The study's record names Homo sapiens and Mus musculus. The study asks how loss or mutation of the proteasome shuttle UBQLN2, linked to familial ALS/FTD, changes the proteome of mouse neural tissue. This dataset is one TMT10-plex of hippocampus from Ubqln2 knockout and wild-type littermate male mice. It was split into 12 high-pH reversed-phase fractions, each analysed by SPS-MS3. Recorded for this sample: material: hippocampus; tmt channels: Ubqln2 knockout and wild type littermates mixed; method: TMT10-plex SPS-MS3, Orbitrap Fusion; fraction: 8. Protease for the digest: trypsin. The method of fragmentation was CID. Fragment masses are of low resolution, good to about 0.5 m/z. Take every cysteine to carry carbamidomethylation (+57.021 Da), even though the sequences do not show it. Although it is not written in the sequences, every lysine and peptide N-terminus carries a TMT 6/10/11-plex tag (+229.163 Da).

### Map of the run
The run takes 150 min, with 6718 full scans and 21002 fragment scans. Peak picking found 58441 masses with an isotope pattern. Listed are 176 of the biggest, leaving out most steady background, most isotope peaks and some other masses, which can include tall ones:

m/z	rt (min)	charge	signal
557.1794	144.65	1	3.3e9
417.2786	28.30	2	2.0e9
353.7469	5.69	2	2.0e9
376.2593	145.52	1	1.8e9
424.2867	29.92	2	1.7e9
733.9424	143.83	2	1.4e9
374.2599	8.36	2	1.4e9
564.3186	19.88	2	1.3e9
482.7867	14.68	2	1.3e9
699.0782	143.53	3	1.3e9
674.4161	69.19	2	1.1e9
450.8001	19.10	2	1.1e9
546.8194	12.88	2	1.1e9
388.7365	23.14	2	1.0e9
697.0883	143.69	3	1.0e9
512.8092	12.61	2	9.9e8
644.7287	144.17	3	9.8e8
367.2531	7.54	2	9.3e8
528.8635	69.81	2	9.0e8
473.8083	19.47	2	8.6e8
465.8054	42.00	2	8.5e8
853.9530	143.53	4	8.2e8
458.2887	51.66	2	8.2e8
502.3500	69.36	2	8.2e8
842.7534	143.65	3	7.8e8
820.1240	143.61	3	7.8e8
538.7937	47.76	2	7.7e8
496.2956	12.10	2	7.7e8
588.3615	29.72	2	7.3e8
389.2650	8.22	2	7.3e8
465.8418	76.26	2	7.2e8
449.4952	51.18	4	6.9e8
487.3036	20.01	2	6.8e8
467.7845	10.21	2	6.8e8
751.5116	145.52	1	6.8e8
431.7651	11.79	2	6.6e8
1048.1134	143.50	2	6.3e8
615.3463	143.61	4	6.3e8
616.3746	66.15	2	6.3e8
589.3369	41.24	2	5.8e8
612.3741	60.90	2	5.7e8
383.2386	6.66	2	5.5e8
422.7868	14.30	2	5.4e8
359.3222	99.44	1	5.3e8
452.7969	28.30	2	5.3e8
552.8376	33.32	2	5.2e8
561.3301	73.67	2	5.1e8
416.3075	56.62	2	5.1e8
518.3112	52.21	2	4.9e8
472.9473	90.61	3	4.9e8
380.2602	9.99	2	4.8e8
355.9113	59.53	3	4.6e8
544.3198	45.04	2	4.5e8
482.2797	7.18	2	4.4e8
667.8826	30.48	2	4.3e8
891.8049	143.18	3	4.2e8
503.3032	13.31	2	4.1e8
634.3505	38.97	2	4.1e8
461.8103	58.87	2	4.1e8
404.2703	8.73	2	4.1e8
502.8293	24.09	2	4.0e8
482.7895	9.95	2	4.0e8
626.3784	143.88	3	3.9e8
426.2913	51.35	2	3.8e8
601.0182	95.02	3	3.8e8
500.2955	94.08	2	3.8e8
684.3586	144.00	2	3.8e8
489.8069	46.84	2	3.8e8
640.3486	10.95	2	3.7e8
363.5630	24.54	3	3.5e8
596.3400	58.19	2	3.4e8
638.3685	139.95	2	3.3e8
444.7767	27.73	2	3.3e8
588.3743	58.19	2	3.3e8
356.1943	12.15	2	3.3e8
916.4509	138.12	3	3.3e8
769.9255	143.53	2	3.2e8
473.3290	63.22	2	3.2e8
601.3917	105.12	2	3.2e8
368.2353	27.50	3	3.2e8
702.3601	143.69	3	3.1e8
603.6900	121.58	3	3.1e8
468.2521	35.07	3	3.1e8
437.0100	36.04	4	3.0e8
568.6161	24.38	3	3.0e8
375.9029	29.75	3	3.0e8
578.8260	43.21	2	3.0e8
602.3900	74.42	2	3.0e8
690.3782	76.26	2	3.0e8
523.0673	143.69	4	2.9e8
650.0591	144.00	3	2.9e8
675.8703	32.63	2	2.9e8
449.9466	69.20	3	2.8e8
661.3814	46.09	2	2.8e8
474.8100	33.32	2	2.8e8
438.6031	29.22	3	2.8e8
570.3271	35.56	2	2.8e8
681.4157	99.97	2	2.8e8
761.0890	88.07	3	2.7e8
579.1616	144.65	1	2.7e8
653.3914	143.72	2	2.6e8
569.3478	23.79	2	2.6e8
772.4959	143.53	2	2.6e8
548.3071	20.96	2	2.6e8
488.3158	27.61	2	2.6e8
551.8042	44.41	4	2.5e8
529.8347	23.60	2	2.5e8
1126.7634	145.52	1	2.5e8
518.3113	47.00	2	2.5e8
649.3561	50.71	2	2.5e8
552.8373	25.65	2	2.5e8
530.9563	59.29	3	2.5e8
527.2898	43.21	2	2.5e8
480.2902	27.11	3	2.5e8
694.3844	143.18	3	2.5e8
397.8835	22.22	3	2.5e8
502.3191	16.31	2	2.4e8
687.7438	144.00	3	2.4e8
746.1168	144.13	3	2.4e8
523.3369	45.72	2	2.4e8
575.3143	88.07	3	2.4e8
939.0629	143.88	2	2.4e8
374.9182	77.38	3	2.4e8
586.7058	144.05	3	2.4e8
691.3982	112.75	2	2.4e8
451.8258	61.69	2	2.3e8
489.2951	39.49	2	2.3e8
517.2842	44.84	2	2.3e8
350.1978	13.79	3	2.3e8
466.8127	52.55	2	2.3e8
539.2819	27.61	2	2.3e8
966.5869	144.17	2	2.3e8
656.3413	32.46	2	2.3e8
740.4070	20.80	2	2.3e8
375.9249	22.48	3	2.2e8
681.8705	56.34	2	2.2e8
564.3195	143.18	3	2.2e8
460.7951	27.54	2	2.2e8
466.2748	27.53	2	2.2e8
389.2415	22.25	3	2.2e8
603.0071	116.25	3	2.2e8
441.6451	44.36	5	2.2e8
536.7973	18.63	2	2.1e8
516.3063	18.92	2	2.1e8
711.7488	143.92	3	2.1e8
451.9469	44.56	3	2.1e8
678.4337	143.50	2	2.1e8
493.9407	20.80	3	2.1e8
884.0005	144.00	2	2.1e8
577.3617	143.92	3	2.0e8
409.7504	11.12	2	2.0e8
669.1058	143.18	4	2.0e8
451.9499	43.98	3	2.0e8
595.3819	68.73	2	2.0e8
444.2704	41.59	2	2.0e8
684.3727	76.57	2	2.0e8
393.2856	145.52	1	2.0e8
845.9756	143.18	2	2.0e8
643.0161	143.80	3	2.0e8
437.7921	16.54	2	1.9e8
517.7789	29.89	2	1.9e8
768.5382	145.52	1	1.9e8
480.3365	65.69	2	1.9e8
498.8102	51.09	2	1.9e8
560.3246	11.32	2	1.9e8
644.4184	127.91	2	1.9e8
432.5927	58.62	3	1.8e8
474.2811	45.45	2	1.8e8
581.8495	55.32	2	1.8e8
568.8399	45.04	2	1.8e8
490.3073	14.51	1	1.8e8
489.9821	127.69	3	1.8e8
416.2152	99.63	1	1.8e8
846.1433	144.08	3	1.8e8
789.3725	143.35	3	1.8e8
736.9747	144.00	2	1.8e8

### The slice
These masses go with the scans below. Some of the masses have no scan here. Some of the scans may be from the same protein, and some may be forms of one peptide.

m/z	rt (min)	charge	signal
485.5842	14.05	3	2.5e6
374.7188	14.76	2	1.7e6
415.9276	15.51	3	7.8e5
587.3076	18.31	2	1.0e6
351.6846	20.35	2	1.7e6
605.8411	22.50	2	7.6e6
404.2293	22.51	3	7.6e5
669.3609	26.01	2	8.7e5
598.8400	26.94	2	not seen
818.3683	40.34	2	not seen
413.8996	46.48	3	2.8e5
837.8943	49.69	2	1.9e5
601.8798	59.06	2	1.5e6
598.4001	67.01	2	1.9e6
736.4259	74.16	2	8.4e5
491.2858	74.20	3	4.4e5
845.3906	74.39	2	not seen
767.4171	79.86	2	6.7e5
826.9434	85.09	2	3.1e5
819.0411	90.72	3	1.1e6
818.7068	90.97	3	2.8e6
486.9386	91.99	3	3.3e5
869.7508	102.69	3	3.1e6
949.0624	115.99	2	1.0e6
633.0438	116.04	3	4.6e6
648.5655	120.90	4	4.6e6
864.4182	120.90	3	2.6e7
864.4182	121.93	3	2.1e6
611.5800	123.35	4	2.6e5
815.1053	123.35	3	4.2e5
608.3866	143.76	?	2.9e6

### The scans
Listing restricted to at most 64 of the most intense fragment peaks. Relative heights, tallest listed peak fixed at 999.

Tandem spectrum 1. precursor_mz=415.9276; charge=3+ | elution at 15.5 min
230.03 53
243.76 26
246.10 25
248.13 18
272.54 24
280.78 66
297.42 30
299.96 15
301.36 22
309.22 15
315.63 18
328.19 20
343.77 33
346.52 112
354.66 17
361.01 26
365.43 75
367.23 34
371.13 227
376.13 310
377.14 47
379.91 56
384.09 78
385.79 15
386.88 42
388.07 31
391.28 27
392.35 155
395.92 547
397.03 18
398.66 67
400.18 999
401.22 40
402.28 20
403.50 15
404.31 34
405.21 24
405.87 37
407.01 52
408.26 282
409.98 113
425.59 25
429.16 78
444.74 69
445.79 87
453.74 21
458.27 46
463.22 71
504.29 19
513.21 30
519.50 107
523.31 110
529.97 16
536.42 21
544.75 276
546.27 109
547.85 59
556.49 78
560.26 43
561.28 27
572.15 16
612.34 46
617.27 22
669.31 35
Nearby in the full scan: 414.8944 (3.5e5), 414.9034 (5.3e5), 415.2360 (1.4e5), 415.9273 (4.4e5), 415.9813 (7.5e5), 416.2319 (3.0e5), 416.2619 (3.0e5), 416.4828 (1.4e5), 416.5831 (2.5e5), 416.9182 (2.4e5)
Labelled peaks: y1+ +K 376.13, y2+ +S 463.22, y3+ +P 560.26, b6++ 392.35, precursor-H2O+++ 409.98, y1+ iso1 377.14
Candidates, best first: {"RSGVGPSK": "85%"}
Source protein: Gamma-aminobutyric acid type B receptor subunit 2 (Gabbr2, Q80T41)

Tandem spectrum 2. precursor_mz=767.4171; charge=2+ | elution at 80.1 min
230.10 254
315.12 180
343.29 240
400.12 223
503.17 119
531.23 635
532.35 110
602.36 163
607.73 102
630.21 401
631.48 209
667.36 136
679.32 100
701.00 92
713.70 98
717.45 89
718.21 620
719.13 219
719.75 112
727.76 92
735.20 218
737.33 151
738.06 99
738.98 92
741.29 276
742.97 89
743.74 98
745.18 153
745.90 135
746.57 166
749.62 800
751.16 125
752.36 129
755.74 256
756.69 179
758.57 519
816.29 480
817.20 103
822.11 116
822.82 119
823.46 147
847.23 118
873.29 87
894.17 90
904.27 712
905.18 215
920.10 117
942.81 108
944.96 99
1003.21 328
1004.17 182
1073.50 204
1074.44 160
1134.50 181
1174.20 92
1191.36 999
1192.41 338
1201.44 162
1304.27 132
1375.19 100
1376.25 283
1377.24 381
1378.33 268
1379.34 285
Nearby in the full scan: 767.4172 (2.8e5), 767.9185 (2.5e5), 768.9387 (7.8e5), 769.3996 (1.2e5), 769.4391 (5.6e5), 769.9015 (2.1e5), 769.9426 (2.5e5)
Labelled peaks: y7+ 718.21, y8+ +E 847.23, y9+ +G 904.27, y10+ +V 1003.21, y11+ +M 1134.50, y12+ +G 1191.36, b2+ +IG 400.12, b3+ +M 531.23, b4+ +V 630.21, b6+ +GE 816.29, b7+ +G 873.29, b9+ +SI 1073.50, b10+ +Q 1201.44, a1+ 315.12, a3+ 503.17, precursor-H2O++ 758.57, b3+ iso1 532.35, y7+ iso1 719.13, b6+ iso1 817.20, y9+ iso1 905.18, y10+ iso1 1004.17, b9+ iso1 1074.44, y12+ iso1 1192.41
Candidates, best first: {"IGMVGEGSIQSAR": "99%"}
Source protein: Syntabulin (Sybu, Q8BHS8)

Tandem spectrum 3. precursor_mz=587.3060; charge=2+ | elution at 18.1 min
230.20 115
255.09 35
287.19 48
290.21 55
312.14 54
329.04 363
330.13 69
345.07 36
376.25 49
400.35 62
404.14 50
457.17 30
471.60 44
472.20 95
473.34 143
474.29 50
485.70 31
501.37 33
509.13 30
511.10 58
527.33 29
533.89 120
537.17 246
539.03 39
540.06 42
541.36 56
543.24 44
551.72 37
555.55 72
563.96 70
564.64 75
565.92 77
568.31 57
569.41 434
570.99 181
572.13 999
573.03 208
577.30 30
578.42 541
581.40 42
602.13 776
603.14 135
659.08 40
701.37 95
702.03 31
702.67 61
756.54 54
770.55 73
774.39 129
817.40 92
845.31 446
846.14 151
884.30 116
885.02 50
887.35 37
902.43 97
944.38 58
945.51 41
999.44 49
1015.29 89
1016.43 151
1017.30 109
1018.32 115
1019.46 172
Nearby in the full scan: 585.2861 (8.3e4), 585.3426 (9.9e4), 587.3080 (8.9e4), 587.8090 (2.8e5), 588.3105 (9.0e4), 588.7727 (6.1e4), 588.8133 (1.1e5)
Labelled peaks: y3+ +GPR 329.04, y6+ +SGE 602.13, y8+ +GD 774.39, y9+ +L 887.35, b1+ +G 287.19, b2+ +L 400.35, b3+ +G 457.17, b4+ +D 572.13, b7+ +SGE 845.31, b8+ +G 902.43, b9+ +P 999.44, y2-NH3+ 255.09, y3-NH3+ 312.14, b8-H2O+ 884.30, a7+ 817.40, precursor-H2O++ 578.42, b4+ iso1 573.03, y6+ iso1 603.14, b7+ iso1 846.14
Candidates, best first: {"GLGDSGEGPR": "99%"}
Source protein: Aspartate beta-hydroxylase domain-containing protein 1 (Asphd1, Q2TA57)

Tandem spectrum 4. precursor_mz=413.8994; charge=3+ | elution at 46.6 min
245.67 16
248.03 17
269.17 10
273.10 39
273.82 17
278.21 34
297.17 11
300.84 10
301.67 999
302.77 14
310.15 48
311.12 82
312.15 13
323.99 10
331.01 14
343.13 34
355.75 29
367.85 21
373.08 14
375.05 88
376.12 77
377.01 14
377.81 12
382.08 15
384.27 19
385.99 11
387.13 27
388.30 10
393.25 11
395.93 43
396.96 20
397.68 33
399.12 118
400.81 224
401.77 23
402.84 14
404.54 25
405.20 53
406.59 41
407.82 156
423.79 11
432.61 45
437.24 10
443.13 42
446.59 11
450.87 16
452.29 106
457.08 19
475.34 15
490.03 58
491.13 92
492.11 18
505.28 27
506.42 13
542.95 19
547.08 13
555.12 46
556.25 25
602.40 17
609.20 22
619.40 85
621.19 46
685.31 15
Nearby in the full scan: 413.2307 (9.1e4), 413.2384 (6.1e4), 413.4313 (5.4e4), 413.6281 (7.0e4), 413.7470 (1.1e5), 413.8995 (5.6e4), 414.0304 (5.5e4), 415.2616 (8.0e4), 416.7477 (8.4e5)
Labelled peaks: y2+ +DK 491.13, b4++ 301.67, b5++ +M(+15.99) 375.05, y2+ iso1 492.11
Candidates, best first: {"AMGIM(+15.99)DK": "85%", "AM(+15.99)GIMDK": "10%"}
These differ only in where the modification sits.
Source protein: Nipped-B-like protein (Nipbl, Q6KCD5)

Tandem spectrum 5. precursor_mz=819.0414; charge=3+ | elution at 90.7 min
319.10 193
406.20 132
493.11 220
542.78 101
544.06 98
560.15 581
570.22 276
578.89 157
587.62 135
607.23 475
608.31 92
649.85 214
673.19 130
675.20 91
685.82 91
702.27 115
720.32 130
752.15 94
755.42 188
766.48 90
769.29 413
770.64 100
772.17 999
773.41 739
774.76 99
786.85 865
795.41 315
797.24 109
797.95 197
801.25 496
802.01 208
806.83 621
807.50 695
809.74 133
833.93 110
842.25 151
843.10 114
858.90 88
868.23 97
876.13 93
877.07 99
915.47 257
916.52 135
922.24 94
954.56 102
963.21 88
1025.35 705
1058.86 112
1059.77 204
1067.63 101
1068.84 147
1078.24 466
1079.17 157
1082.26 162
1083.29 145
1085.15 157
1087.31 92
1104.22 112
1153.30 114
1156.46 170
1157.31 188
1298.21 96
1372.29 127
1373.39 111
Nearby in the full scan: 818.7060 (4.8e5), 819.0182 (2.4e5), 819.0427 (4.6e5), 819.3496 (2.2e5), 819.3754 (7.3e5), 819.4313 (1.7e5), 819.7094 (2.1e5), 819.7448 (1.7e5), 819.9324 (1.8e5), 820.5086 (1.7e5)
Labelled peaks: y3+ +SGR 319.10, y4+ +S 406.20, y5+ +S 493.11, y6+ +N 607.23, y7+ +L 720.32, y8+ +S 807.50, y9+ +D 922.24, y10+ +C 1082.26, y12++ +SE 649.85, y16++ 842.25, b2+ +QW 544.06, b3+ +E 673.19, b4+ +V 772.17, b8+ 1156.46, b13++ 868.23, b16++ +LNS 1025.35, b17++ +S 1068.84, y7-H2O+ 702.27, b13-H2O++ 858.90, b14-H2O++ 915.47, y6+ iso1 608.31
Candidates, best first: {"QWEVPDTASECDSLNSSSGR at M+1": "99%"}
Source protein: Stromal interaction molecule 2 (Stim2, P83093)

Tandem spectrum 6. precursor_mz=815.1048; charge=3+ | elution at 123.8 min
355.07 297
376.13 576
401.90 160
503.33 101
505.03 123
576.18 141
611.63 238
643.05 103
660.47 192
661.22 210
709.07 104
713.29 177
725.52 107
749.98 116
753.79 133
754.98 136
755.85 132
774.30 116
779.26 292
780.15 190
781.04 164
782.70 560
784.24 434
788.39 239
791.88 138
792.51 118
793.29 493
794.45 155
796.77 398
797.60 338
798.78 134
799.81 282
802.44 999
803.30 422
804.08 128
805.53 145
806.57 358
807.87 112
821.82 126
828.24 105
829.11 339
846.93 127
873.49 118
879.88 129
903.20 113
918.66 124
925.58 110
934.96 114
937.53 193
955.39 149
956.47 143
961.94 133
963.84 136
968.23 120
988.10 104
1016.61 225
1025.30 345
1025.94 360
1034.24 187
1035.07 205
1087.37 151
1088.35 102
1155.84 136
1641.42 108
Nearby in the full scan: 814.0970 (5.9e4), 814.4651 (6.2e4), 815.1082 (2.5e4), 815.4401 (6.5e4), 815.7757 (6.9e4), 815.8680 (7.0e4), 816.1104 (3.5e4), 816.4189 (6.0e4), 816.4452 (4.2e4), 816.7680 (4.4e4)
Labelled peaks: y3+ +SIK 576.18, y5+ +PE 802.44, y5++ 401.90, y12++ 753.79, y16++ 963.84, b6+ 774.30, b7+ +Y 937.53, b12++ 713.29, b14++ +DT 821.82, b16-H2O++ 925.58, y1+ or a2+ 376.13, y5+ iso1 803.30
Candidates, best first: {"SSLVSAYSQSVSDTPESIK": "90%"}
Source protein: Double zinc ribbon and ankyrin repeat-containing protein 1 (Dzank1, Q8C008)

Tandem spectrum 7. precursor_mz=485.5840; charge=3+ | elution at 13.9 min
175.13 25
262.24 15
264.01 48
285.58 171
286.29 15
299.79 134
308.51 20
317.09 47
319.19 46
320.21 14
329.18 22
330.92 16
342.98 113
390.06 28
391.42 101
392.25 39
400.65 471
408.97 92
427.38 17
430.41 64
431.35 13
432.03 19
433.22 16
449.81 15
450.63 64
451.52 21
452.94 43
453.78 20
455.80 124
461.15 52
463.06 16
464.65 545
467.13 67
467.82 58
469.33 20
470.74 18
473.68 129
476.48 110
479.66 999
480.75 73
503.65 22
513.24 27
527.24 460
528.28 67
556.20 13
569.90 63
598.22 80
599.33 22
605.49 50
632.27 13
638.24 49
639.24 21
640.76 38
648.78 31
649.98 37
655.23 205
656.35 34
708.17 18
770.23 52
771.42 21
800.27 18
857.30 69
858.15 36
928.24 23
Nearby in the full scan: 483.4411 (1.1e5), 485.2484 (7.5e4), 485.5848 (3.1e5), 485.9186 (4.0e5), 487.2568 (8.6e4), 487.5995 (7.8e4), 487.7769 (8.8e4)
Labelled peaks: y1+ +R 175.13, y3+ +AA 317.09, y5+ +PL 527.24, y5++ 264.01, y6+ +Q 655.23, y7+ +D 770.23, y8+ +S 857.30, b1+ +C 390.06, b2+ +A 461.15, b3+ +H 598.22, b3++ 299.79, b4++ +S 342.98, b5+ +D 800.27, b5++ 400.65, b6+ +Q 928.24, b6++ 464.65, b7++ +P 513.24, b8++ +L 569.90, b10++ +AA 640.76, b5-H2O++ 391.42, b6-H2O++ 455.80, precursor-H2O+++ 479.66, y5+ iso1 528.28, b3+ iso1 599.33, y6+ iso1 656.35, y7+ iso1 771.42, y8+ iso1 858.15
Candidates, best first: {"CAHSDQPLAAR": "99%"}
Source protein: CRK SH3-binding GNRP (Rapgef1, Q3UHC1)

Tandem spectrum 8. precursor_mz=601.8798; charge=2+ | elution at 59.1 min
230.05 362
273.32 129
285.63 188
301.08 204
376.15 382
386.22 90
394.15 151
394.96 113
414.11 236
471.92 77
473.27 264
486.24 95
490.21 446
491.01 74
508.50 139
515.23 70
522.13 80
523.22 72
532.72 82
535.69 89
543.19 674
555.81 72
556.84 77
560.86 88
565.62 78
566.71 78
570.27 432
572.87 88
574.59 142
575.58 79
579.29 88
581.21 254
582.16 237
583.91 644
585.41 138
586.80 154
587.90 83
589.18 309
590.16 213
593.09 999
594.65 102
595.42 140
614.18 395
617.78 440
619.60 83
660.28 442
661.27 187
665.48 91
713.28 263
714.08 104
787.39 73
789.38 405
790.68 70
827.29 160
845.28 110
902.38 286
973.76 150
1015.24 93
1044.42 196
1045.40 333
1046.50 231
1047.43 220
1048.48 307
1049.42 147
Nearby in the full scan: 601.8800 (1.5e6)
Labelled peaks: y1+ +K 376.15, y2+ +N 490.21, y3+ +V 589.18, y4+ +A 660.28, y5+ +E 789.38, y6+ +L 902.38, b1+ +A 301.08, b2+ +L 414.11, b3+ +E 543.19, b4+ +A 614.18, b5+ +V 713.28, b6+ +N 827.29, a3+ 515.23, a2+ or y5-H2O++ 386.22, precursor-H2O++ 593.09, y4+ iso1 661.27
Candidates, best first: {"ALEAVNK": "99%"}
Source protein: Cytosolic 5'-nucleotidase 1A (Nt5c1a, A3KFX0)

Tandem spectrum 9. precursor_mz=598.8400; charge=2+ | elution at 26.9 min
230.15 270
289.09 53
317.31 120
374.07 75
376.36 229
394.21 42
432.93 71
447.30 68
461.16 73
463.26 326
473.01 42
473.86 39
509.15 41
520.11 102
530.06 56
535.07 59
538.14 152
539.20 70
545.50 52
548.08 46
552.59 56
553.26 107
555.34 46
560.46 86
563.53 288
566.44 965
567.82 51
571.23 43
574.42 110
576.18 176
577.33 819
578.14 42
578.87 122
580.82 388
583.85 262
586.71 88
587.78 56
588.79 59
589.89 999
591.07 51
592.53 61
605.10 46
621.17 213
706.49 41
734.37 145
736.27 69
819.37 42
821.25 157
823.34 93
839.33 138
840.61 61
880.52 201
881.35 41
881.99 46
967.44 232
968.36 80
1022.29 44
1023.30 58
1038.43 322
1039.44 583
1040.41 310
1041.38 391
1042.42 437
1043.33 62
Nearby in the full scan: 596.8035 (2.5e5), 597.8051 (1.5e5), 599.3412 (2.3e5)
Labelled peaks: y1+ +K 376.36, y2+ +S 463.26, y3+ +L 576.18, y4+ +C 736.27, y5+ +S 823.34, y6+ +G 880.52, b1+ +S 317.31, b2+ +G 374.07, b3+ +S 461.16, b4+ +C 621.17, b5+ +L 734.37, b6+ +S 821.25, a1+ 289.09, precursor-H2O++ 589.89, y6+ iso1 881.35
Candidates, best first: {"SGSCLSK": "99%"}
Source protein: ORC ubiquitin ligase 1 (Obi1, Q8K2Y0)

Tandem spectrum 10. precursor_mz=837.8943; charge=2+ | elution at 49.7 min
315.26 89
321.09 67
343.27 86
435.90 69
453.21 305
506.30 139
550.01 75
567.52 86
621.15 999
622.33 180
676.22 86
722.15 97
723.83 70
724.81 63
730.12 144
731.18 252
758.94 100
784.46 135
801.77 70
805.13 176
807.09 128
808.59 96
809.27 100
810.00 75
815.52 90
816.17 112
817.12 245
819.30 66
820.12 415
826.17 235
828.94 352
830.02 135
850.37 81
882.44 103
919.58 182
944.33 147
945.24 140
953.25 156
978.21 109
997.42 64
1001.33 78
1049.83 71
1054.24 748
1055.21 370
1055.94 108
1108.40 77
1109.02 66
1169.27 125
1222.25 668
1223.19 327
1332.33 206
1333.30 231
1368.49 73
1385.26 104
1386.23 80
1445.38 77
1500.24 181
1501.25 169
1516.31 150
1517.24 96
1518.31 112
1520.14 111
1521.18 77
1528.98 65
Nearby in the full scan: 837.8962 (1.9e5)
Labelled peaks: y3+ +YDR 453.21, y8+ 953.25, y9+ +T 1054.24, y10+ +D 1169.27, y11+ +Y 1332.33, b1+ +L 343.27, b2+ +Y 506.30, b3+ +D 621.15, b4+ +T 722.15, b6+ +AG 850.37, b7+ +Q 978.21, b9+ +ED 1222.25, b10+ +Y 1385.26, y3-NH3+ 435.90, y4-H2O+ 550.01, y6-H2O+ 807.09, b10-NH3+ 1368.49, a1+ 315.26, precursor-H2O++ 828.94, b3+ iso1 622.33, y9+ iso1 1055.21, b9+ iso1 1223.19, b10+ iso1 1386.23
Candidates, best first: {"LYDTAGQEDYDR": "99%"}
Source protein: Rho-related GTP-binding protein RhoQ (Rhoq, Q8R527) (or a close relative)

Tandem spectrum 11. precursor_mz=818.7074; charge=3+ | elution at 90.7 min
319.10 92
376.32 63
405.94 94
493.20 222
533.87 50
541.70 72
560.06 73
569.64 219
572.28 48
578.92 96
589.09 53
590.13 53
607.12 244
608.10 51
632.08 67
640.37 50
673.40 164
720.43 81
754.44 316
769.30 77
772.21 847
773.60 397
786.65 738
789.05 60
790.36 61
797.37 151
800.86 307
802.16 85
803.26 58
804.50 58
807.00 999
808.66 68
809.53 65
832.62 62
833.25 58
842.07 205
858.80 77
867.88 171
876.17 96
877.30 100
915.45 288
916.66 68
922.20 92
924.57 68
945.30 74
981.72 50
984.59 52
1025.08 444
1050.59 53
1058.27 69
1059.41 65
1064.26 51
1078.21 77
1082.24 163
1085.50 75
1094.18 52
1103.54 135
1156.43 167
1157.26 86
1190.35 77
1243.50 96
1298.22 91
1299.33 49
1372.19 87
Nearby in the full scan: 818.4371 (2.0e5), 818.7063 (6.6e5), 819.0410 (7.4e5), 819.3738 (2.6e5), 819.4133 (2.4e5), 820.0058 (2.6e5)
Labelled peaks: y3+ +SGR 319.10, y4+ +S 405.94, y5+ +S 493.20, y6+ +N 607.12, y7+ +L 720.43, y8+ +S 807.00, y9+ +D 922.20, y10+ +C 1082.24, y10++ 541.70, y12+ +SE 1298.22, y16++ 842.07, b3+ +QWE 673.40, b4+ +V 772.21, b7+ +PDT 1085.50, b8+ +A 1156.43, b9+ +S 1243.50, b13++ 867.88, b14++ +L 924.57, b16++ +NS 1025.08, y6-H2O+ 589.09, y10-H2O+ 1064.26, b13-H2O++ 858.80, b14-H2O++ 915.45, y6+ iso1 608.10, b8+ iso1 1157.26, y12+ iso1 1299.33
Candidates, best first: {"QWEVPDTASECDSLNSSSGR": "99%"}
Source protein: Stromal interaction molecule 2 (Stim2, P83093)

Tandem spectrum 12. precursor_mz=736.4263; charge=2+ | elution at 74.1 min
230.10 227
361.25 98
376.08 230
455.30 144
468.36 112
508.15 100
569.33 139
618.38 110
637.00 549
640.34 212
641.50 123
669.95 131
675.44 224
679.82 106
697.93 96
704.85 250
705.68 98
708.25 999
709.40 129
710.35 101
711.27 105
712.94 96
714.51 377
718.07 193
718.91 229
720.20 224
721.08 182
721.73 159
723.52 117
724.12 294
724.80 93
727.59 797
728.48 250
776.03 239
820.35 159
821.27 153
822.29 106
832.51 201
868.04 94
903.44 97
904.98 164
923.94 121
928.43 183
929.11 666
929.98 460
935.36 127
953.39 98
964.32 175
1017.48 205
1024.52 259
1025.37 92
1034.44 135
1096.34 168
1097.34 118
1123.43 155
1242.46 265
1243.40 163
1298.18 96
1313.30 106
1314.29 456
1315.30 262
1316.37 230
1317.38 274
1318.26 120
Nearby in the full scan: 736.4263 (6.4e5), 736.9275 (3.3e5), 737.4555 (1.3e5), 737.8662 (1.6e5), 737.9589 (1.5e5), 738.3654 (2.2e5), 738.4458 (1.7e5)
Labelled peaks: y8+ 832.51, y9+ +A 903.44, y10+ +N 1017.48, b2+ +PQ 455.30, b3+ +N 569.33, b4+ +A 640.34, b7+ +VTI 953.39, b8+ +A 1024.52, b9+ +V 1123.43, a5+ 711.27, precursor-H2O++ 727.59, b8+ iso1 1025.37
Candidates, best first: {"PQNAVTIAVSSR": "99%"}
Source protein: Cytosolic 5'-nucleotidase 1A (Nt5c1a, A3KFX0)

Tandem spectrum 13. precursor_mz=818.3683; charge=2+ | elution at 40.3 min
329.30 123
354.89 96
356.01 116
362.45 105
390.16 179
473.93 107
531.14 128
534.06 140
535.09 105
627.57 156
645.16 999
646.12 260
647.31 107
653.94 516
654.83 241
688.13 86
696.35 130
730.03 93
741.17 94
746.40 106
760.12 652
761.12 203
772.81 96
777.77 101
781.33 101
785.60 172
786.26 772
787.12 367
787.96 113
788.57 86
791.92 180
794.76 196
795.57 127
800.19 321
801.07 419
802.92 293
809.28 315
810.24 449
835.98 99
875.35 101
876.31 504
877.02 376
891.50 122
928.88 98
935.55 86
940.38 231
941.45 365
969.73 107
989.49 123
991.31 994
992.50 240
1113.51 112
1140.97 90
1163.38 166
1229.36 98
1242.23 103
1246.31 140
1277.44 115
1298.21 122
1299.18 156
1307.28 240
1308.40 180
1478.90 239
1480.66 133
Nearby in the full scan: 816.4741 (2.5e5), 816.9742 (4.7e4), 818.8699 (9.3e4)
Labelled peaks: y5+ 645.16, y6+ +D 760.12, y7+ +D 875.35, y11+ 1246.31, b1+ +C 390.16, b3+ +SG 534.06, b6+ +LND 876.31, b7+ +D 991.31, y11-NH3+ 1229.36, precursor-H2O++ 809.28, precursor-NH3++ 810.24, y5+ iso1 646.12, y6+ iso1 761.12, b7+ iso1 992.50
Candidates, best first: {"CSGLNDDSYGYR": "99%"}
Source protein: Sodium/potassium-transporting ATPase subunit beta-1 (Atp1b1, P14094)

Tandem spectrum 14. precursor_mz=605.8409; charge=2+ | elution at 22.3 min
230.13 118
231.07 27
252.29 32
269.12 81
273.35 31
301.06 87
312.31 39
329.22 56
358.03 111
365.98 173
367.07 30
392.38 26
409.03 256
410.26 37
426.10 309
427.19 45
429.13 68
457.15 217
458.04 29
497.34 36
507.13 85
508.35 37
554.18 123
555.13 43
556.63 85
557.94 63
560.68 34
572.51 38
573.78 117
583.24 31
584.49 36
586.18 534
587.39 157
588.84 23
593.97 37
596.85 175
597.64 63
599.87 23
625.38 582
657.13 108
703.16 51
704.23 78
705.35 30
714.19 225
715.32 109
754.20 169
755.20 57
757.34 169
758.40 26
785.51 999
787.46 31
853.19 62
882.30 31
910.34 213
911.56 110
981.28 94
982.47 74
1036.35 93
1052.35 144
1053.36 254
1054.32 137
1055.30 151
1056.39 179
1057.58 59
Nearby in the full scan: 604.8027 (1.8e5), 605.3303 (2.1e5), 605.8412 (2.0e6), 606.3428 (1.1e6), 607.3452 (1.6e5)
Labelled peaks: y4+ 426.10, y6+ +GA 554.18, y7+ +A 625.38, y8+ +E 754.20, y10+ +GV 910.34, b1+ +A 301.06, b2+ +G 358.03, b3+ +V 457.15, b4+ +E 586.18, b5+ +A 657.13, b6+ +G 714.19, b8+ +AP 882.30, b10+ +PG 1036.35, y4-NH3+ 409.03, a3+ 429.13, a7+ 757.34, precursor-H2O++ 596.85, b3+ iso1 458.04, y6+ iso1 555.13, b6+ iso1 715.32, y8+ iso1 755.20
Candidates, best first: {"AGVEAGAPPGR": "99%"}
Source protein: Proton-coupled zinc antiporter SLC30A1 (Slc30a1, Q60738)

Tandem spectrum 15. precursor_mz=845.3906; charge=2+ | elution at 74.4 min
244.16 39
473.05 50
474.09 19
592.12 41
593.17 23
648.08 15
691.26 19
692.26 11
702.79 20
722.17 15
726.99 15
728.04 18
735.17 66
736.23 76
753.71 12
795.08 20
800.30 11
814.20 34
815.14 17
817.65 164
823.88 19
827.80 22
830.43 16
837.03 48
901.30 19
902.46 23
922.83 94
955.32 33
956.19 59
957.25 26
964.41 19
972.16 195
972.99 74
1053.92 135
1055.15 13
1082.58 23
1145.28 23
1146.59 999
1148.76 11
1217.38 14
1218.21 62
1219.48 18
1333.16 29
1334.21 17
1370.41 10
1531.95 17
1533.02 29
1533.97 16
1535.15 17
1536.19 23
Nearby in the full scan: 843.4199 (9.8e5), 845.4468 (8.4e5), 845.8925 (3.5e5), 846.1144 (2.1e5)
Labelled peaks: none made
Candidates, best first: not identified

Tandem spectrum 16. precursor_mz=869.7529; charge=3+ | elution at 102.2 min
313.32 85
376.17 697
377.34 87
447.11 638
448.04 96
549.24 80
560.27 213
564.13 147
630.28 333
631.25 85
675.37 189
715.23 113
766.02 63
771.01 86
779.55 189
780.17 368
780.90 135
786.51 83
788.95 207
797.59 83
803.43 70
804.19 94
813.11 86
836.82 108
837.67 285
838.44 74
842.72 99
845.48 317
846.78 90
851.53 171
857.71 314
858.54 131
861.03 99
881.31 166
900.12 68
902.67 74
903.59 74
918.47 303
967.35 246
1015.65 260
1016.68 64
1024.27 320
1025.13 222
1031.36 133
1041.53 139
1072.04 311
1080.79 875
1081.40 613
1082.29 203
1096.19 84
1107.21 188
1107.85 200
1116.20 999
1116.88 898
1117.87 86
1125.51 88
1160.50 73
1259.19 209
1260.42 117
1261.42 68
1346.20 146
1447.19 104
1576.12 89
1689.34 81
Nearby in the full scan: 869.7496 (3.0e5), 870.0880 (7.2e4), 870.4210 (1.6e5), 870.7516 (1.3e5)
Labelled peaks: y1+ +K 376.17, y2+ +A 447.11, y3+ +L 560.27, y4+ +D 675.37, y5+ +Q 803.43, y6+ +D 918.47, y7+ +L 1031.36, y8+ +E 1160.50, b5+ 780.17, b6+ +T 881.31, b7+ +C 1041.53, b9++ +M(+15.99)A 630.28, b12++ +STE 788.95, b13++ +L 845.48, b14++ +D 902.67, b15++ +Q 967.35, b16++ +D 1024.27, b17++ +L 1080.79, b18++ +A 1116.20, b11-H2O++ 715.23, b17-H2O++ 1072.04, y1+ iso1 377.34, y2+ iso1 448.04
Candidates, best first: {"DQGSYTCM(+15.99)ASTELDQDLAK": "99%"}
Source protein: Neurofascin (Nfasc, Q810U3)

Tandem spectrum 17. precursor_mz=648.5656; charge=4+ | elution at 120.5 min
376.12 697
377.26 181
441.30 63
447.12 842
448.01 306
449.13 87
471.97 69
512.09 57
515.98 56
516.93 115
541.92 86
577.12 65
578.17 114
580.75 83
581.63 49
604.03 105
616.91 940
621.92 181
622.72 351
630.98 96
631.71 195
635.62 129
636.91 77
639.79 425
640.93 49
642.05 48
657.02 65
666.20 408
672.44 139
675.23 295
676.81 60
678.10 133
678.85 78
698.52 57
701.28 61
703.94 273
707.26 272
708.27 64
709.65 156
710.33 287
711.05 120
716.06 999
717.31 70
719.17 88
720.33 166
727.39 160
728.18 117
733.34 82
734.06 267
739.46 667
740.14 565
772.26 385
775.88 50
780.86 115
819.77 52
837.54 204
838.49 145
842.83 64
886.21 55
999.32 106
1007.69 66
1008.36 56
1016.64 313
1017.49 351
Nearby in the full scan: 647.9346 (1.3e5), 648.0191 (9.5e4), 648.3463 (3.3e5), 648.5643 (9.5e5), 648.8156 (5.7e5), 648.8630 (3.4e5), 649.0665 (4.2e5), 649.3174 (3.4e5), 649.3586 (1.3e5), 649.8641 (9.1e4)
Relative to scan 16, the neutral mass is about 16.00 Da lighter. Recurring here: scan 16's y1+, y2+ and y4+. Moved by the same mass, divided by the ion's charge: that scan's b12++ to 780.86, b13++ to 837.54, b16++ to 1016.64.
Labelled peaks: y1+ +K 376.12, y2+ +A 447.12, y4+ +DL 675.23, y8++ 580.75, y9++ +T 631.71, y11++ +AS 710.33, y12++ +M 775.88, b4+ 616.91, b11++ 716.06, b12++ +E 780.86, b13++ +L 837.54, b16++ +DQD 1016.64, b3-H2O+ 512.09, b11-H2O++ 707.26, y1+ iso1 377.26, y2+ iso1 448.01
Candidates, best first: {"DQGSYTCMASTELDQDLAK": "99%"}
Source protein: Neurofascin (Nfasc, Q810U3)

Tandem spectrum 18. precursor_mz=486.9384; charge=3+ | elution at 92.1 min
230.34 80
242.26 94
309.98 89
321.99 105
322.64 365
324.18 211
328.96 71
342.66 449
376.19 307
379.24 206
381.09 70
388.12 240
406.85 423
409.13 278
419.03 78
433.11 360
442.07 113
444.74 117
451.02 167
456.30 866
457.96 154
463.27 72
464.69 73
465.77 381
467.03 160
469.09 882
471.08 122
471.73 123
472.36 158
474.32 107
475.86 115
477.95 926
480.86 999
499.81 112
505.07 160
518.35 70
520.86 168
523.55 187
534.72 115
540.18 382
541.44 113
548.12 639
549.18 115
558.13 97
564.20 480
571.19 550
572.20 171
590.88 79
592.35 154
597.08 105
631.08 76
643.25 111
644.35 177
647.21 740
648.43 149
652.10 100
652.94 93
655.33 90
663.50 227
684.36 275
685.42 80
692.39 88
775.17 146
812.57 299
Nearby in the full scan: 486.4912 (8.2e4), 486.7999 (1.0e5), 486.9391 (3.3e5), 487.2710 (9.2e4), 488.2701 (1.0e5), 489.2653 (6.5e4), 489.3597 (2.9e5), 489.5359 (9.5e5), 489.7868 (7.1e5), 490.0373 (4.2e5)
Labelled peaks: y3+ +DER 419.03, y4+ +E 548.12, y5+ +V 647.21, y5++ 324.18, y6++ +Q 388.12, y7++ +L 444.74, b3+ +EVL 571.19, b4+ +L 684.36, b5++ +Q 406.85, b6++ +V 456.30, b7++ +E 520.86, b9++ +DE 643.25, precursor-H2O+++ 480.86, y4+ iso1 549.18, b3+ iso1 572.20, b4+ iso1 685.42
Candidates, best first: {"EVLLQVEDER": "99%"}
Source protein: Myosin-11 (Myh11, O08638)

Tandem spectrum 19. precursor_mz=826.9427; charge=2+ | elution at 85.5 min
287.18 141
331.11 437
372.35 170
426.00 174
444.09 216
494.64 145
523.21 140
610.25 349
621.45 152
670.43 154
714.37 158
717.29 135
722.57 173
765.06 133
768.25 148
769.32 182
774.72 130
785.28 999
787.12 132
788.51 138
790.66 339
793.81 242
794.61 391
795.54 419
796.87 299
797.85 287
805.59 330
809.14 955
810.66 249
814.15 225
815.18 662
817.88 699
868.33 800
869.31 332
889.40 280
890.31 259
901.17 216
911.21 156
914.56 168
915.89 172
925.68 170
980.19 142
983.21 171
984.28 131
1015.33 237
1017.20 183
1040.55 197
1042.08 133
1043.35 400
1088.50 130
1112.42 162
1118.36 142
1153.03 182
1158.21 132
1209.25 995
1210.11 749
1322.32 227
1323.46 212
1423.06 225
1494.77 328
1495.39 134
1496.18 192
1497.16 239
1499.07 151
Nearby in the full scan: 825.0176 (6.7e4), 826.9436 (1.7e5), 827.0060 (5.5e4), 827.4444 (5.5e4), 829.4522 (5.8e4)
Labelled peaks: y3+ +SFK 610.25, y5+ +EE 868.33, y6+ +D 983.21, y7+ +E 1112.42, b1+ +T 331.11, b2+ +L 444.09, b5+ +PED 785.28, b7+ +EE 1043.35, y2+ or b3-H2O+ 523.21, precursor-H2O++ 817.88, y5+ iso1 869.31, y6+ iso1 984.28
Candidates, best first: {"TLPEDEESFK": "99%"}
Source protein: A-kinase anchor protein 9 (Akap9, Q70FJ1)

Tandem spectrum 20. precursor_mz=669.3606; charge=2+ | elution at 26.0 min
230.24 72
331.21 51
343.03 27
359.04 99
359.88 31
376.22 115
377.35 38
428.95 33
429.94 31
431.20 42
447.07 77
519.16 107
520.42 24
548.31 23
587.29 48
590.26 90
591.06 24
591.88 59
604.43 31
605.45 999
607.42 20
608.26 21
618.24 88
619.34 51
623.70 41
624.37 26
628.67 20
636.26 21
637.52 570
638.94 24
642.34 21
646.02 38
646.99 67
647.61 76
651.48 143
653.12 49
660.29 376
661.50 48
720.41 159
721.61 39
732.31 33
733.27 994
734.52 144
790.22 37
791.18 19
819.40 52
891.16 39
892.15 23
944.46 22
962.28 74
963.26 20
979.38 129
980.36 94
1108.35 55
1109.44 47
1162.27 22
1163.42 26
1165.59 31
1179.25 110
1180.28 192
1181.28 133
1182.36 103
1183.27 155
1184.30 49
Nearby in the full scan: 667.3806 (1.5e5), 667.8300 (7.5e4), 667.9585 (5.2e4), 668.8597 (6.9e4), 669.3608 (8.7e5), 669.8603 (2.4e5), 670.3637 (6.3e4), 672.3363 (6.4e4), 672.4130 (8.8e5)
Labelled peaks: y1+ +K 376.22, y2+ +A 447.07, y3+ +T 548.31, y4+ +G 605.45, y5+ +D 720.41, y6+ +V 819.40, y7+ +C 979.38, b1+ +E 359.04, b2+ +C 519.16, b3+ +V 618.24, b4+ +D 733.27, b5+ +G 790.22, y4-H2O+ 587.29, b7-H2O+ 944.46, a1+ 331.21, a3+ 590.26, precursor-H2O++ 660.29, b1+ iso1 359.88, y1+ iso1 377.35, b5+ iso1 791.18, y7+ iso1 980.36
Candidates, best first: {"ECVDGTAK": "99%"}
Source protein: a variant or close relative of A-kinase anchor protein 9 (Akap9, Q70FJ1)

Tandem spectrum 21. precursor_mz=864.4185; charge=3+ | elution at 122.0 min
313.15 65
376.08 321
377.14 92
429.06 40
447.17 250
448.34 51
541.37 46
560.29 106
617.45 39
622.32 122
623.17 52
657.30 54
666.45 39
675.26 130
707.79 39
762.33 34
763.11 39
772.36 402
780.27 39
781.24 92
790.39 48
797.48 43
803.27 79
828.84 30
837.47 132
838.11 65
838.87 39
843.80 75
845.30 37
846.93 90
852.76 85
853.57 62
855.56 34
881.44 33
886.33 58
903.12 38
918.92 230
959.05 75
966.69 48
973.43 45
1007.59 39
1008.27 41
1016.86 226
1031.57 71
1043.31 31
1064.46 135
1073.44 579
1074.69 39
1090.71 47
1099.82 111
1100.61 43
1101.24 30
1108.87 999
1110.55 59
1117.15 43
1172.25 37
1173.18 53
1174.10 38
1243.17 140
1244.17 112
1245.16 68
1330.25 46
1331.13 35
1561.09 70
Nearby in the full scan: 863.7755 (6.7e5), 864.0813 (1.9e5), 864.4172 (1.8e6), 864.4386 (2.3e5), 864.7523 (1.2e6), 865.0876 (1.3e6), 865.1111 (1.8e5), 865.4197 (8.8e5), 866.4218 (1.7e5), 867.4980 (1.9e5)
The same neutral mass as scan 17, in a different charge state, but 2 min later. Recurring here: scan 17's b12++, b13++, b16++, y1+, y2+ and y4+.
Labelled peaks: y1+ +K 376.08, y2+ +A 447.17, y3+ +L 560.29, y4+ +D 675.26, y5+ +Q 803.27, b5+ 780.27, b6+ +T 881.44, b8+ +CM 1172.25, b9+ +A 1243.17, b10+ +S 1330.25, b12++ +TE 781.24, b13++ +L 837.47, b15++ +DQ 959.05, b16++ +D 1016.86, b17++ +L 1073.44, b18++ +A 1108.87, y13-H2O++ 846.93, b5-H2O+ 762.33, b9++ or y9-H2O++ 622.32, b17-H2O++ or b17-NH3++ 1064.46, b18-H2O++ or b18-NH3++ 1099.82, y1+ iso1 377.14, y2+ iso1 448.34, b9+ iso1 1244.17, b10+ iso1 1331.13
Candidates, best first: {"DQGSYTCMASTELDQDLAK": "99%"}
Source protein: Neurofascin (Nfasc, Q810U3)

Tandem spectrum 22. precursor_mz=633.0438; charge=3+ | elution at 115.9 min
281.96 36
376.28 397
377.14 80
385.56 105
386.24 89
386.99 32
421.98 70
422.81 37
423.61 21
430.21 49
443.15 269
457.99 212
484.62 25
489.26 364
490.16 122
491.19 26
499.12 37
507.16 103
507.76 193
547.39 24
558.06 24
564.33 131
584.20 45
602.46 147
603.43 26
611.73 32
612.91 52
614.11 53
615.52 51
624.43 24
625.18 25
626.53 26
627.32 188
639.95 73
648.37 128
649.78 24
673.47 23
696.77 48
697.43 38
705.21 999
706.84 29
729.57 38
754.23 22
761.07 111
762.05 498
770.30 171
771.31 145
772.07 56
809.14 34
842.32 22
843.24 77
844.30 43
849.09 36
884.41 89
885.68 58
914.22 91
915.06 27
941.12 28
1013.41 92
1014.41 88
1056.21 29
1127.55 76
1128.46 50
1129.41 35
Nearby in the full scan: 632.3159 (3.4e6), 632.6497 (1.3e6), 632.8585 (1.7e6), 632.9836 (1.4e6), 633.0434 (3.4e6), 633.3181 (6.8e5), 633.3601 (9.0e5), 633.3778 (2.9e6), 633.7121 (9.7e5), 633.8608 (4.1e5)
Labelled peaks: y1+ +K 376.28, y2+ +L 489.26, y3+ +I 602.46, y4+ +A 673.47, y5+ +P 770.30, y5++ 385.56, y6+ +N 884.41, y6++ 443.15, b2+ +TV 430.21, b4+ +PS 614.11, b6+ +DN 843.24, b7+ +A 914.22, b7++ 457.99, b8+ +V 1013.41, b8++ 507.76, b9+ +N 1127.55, b9++ 564.33, b11++ +PA 648.37, b12++ +I 705.21, b13++ +L 761.07, precursor-H2O+++ 627.32, y1+ iso1 377.14, y2+ iso1 490.16, y3+ iso1 603.43, b6+ iso1 844.30, b7+ iso1 915.06, b9+ iso1 1128.46
Candidates, best first: {"TVPSDNAVNPAILK": "99%"}
Source protein: Gamma-aminobutyric acid type B receptor subunit 2 (Gabbr2, Q80T41)

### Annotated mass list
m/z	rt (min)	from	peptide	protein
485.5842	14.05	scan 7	CAHSDQPLAAR	Rapgef1
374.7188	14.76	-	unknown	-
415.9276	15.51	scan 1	RSGVGPSK	Gabbr2
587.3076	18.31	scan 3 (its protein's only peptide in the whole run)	GLGDSGEGPR	Asphd1 (rests on one peptide)
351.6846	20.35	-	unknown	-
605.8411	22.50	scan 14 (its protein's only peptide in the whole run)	AGVEAGAPPGR	Slc30a1 (rests on one peptide)
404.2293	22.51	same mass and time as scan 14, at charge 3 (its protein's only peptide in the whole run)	AGVEAGAPPGR	Slc30a1 (rests on one peptide)
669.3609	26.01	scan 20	ECVDGTAK	a variant or close relative of Akap9
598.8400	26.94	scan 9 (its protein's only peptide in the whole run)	SGSCLSK	Obi1 (rests on one peptide)
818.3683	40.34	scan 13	CSGLNDDSYGYR	Atp1b1
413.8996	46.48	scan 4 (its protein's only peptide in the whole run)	AMGIM(+15.99)DK (site uncertain)	Nipbl (rests on one peptide)
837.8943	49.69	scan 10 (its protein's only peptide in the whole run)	LYDTAGQEDYDR	Rhoq (or a close relative) (rests on one peptide)
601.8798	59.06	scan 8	ALEAVNK	Nt5c1a
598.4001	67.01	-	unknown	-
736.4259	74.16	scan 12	PQNAVTIAVSSR	Nt5c1a
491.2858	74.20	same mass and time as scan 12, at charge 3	PQNAVTIAVSSR	Nt5c1a
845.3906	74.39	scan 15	unknown	-
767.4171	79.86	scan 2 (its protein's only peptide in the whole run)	IGMVGEGSIQSAR	Sybu (rests on one peptide)
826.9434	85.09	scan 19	TLPEDEESFK	Akap9
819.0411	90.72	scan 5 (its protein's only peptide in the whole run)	QWEVPDTASECDSLNSSSGR at M+1	Stim2 (rests on one peptide)
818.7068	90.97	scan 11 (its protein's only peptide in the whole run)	QWEVPDTASECDSLNSSSGR	Stim2 (rests on one peptide)
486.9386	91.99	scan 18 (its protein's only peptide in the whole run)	EVLLQVEDER	Myh11 (rests on one peptide)
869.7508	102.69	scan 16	DQGSYTCM(+15.99)ASTELDQDLAK	Nfasc
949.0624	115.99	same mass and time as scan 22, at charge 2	TVPSDNAVNPAILK	Gabbr2
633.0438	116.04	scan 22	TVPSDNAVNPAILK	Gabbr2
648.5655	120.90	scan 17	DQGSYTCMASTELDQDLAK	Nfasc
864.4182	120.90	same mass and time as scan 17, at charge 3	DQGSYTCMASTELDQDLAK	Nfasc
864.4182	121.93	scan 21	DQGSYTCMASTELDQDLAK	Nfasc
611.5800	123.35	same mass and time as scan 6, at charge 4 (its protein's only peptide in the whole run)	SSLVSAYSQSVSDTPESIK	Dzank1 (rests on one peptide)
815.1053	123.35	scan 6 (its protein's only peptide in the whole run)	SSLVSAYSQSVSDTPESIK	Dzank1 (rests on one peptide)
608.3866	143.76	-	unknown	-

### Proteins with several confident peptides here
- Scans 1 and 22: 2 peptides of Gamma-aminobutyric acid type B receptor subunit 2 (Gabbr2, Q80T41). These scans cover residues 174-187 and 345-352 of its 940 residues.
- Scans 8 and 12: 2 peptides of Cytosolic 5'-nucleotidase 1A (Nt5c1a, A3KFX0). These scans cover residues 45-56 and 99-105 of its 365 residues.
- Scans 19 and 20: 2 peptides of A-kinase anchor protein 9 (Akap9, Q70FJ1) or of its close relatives.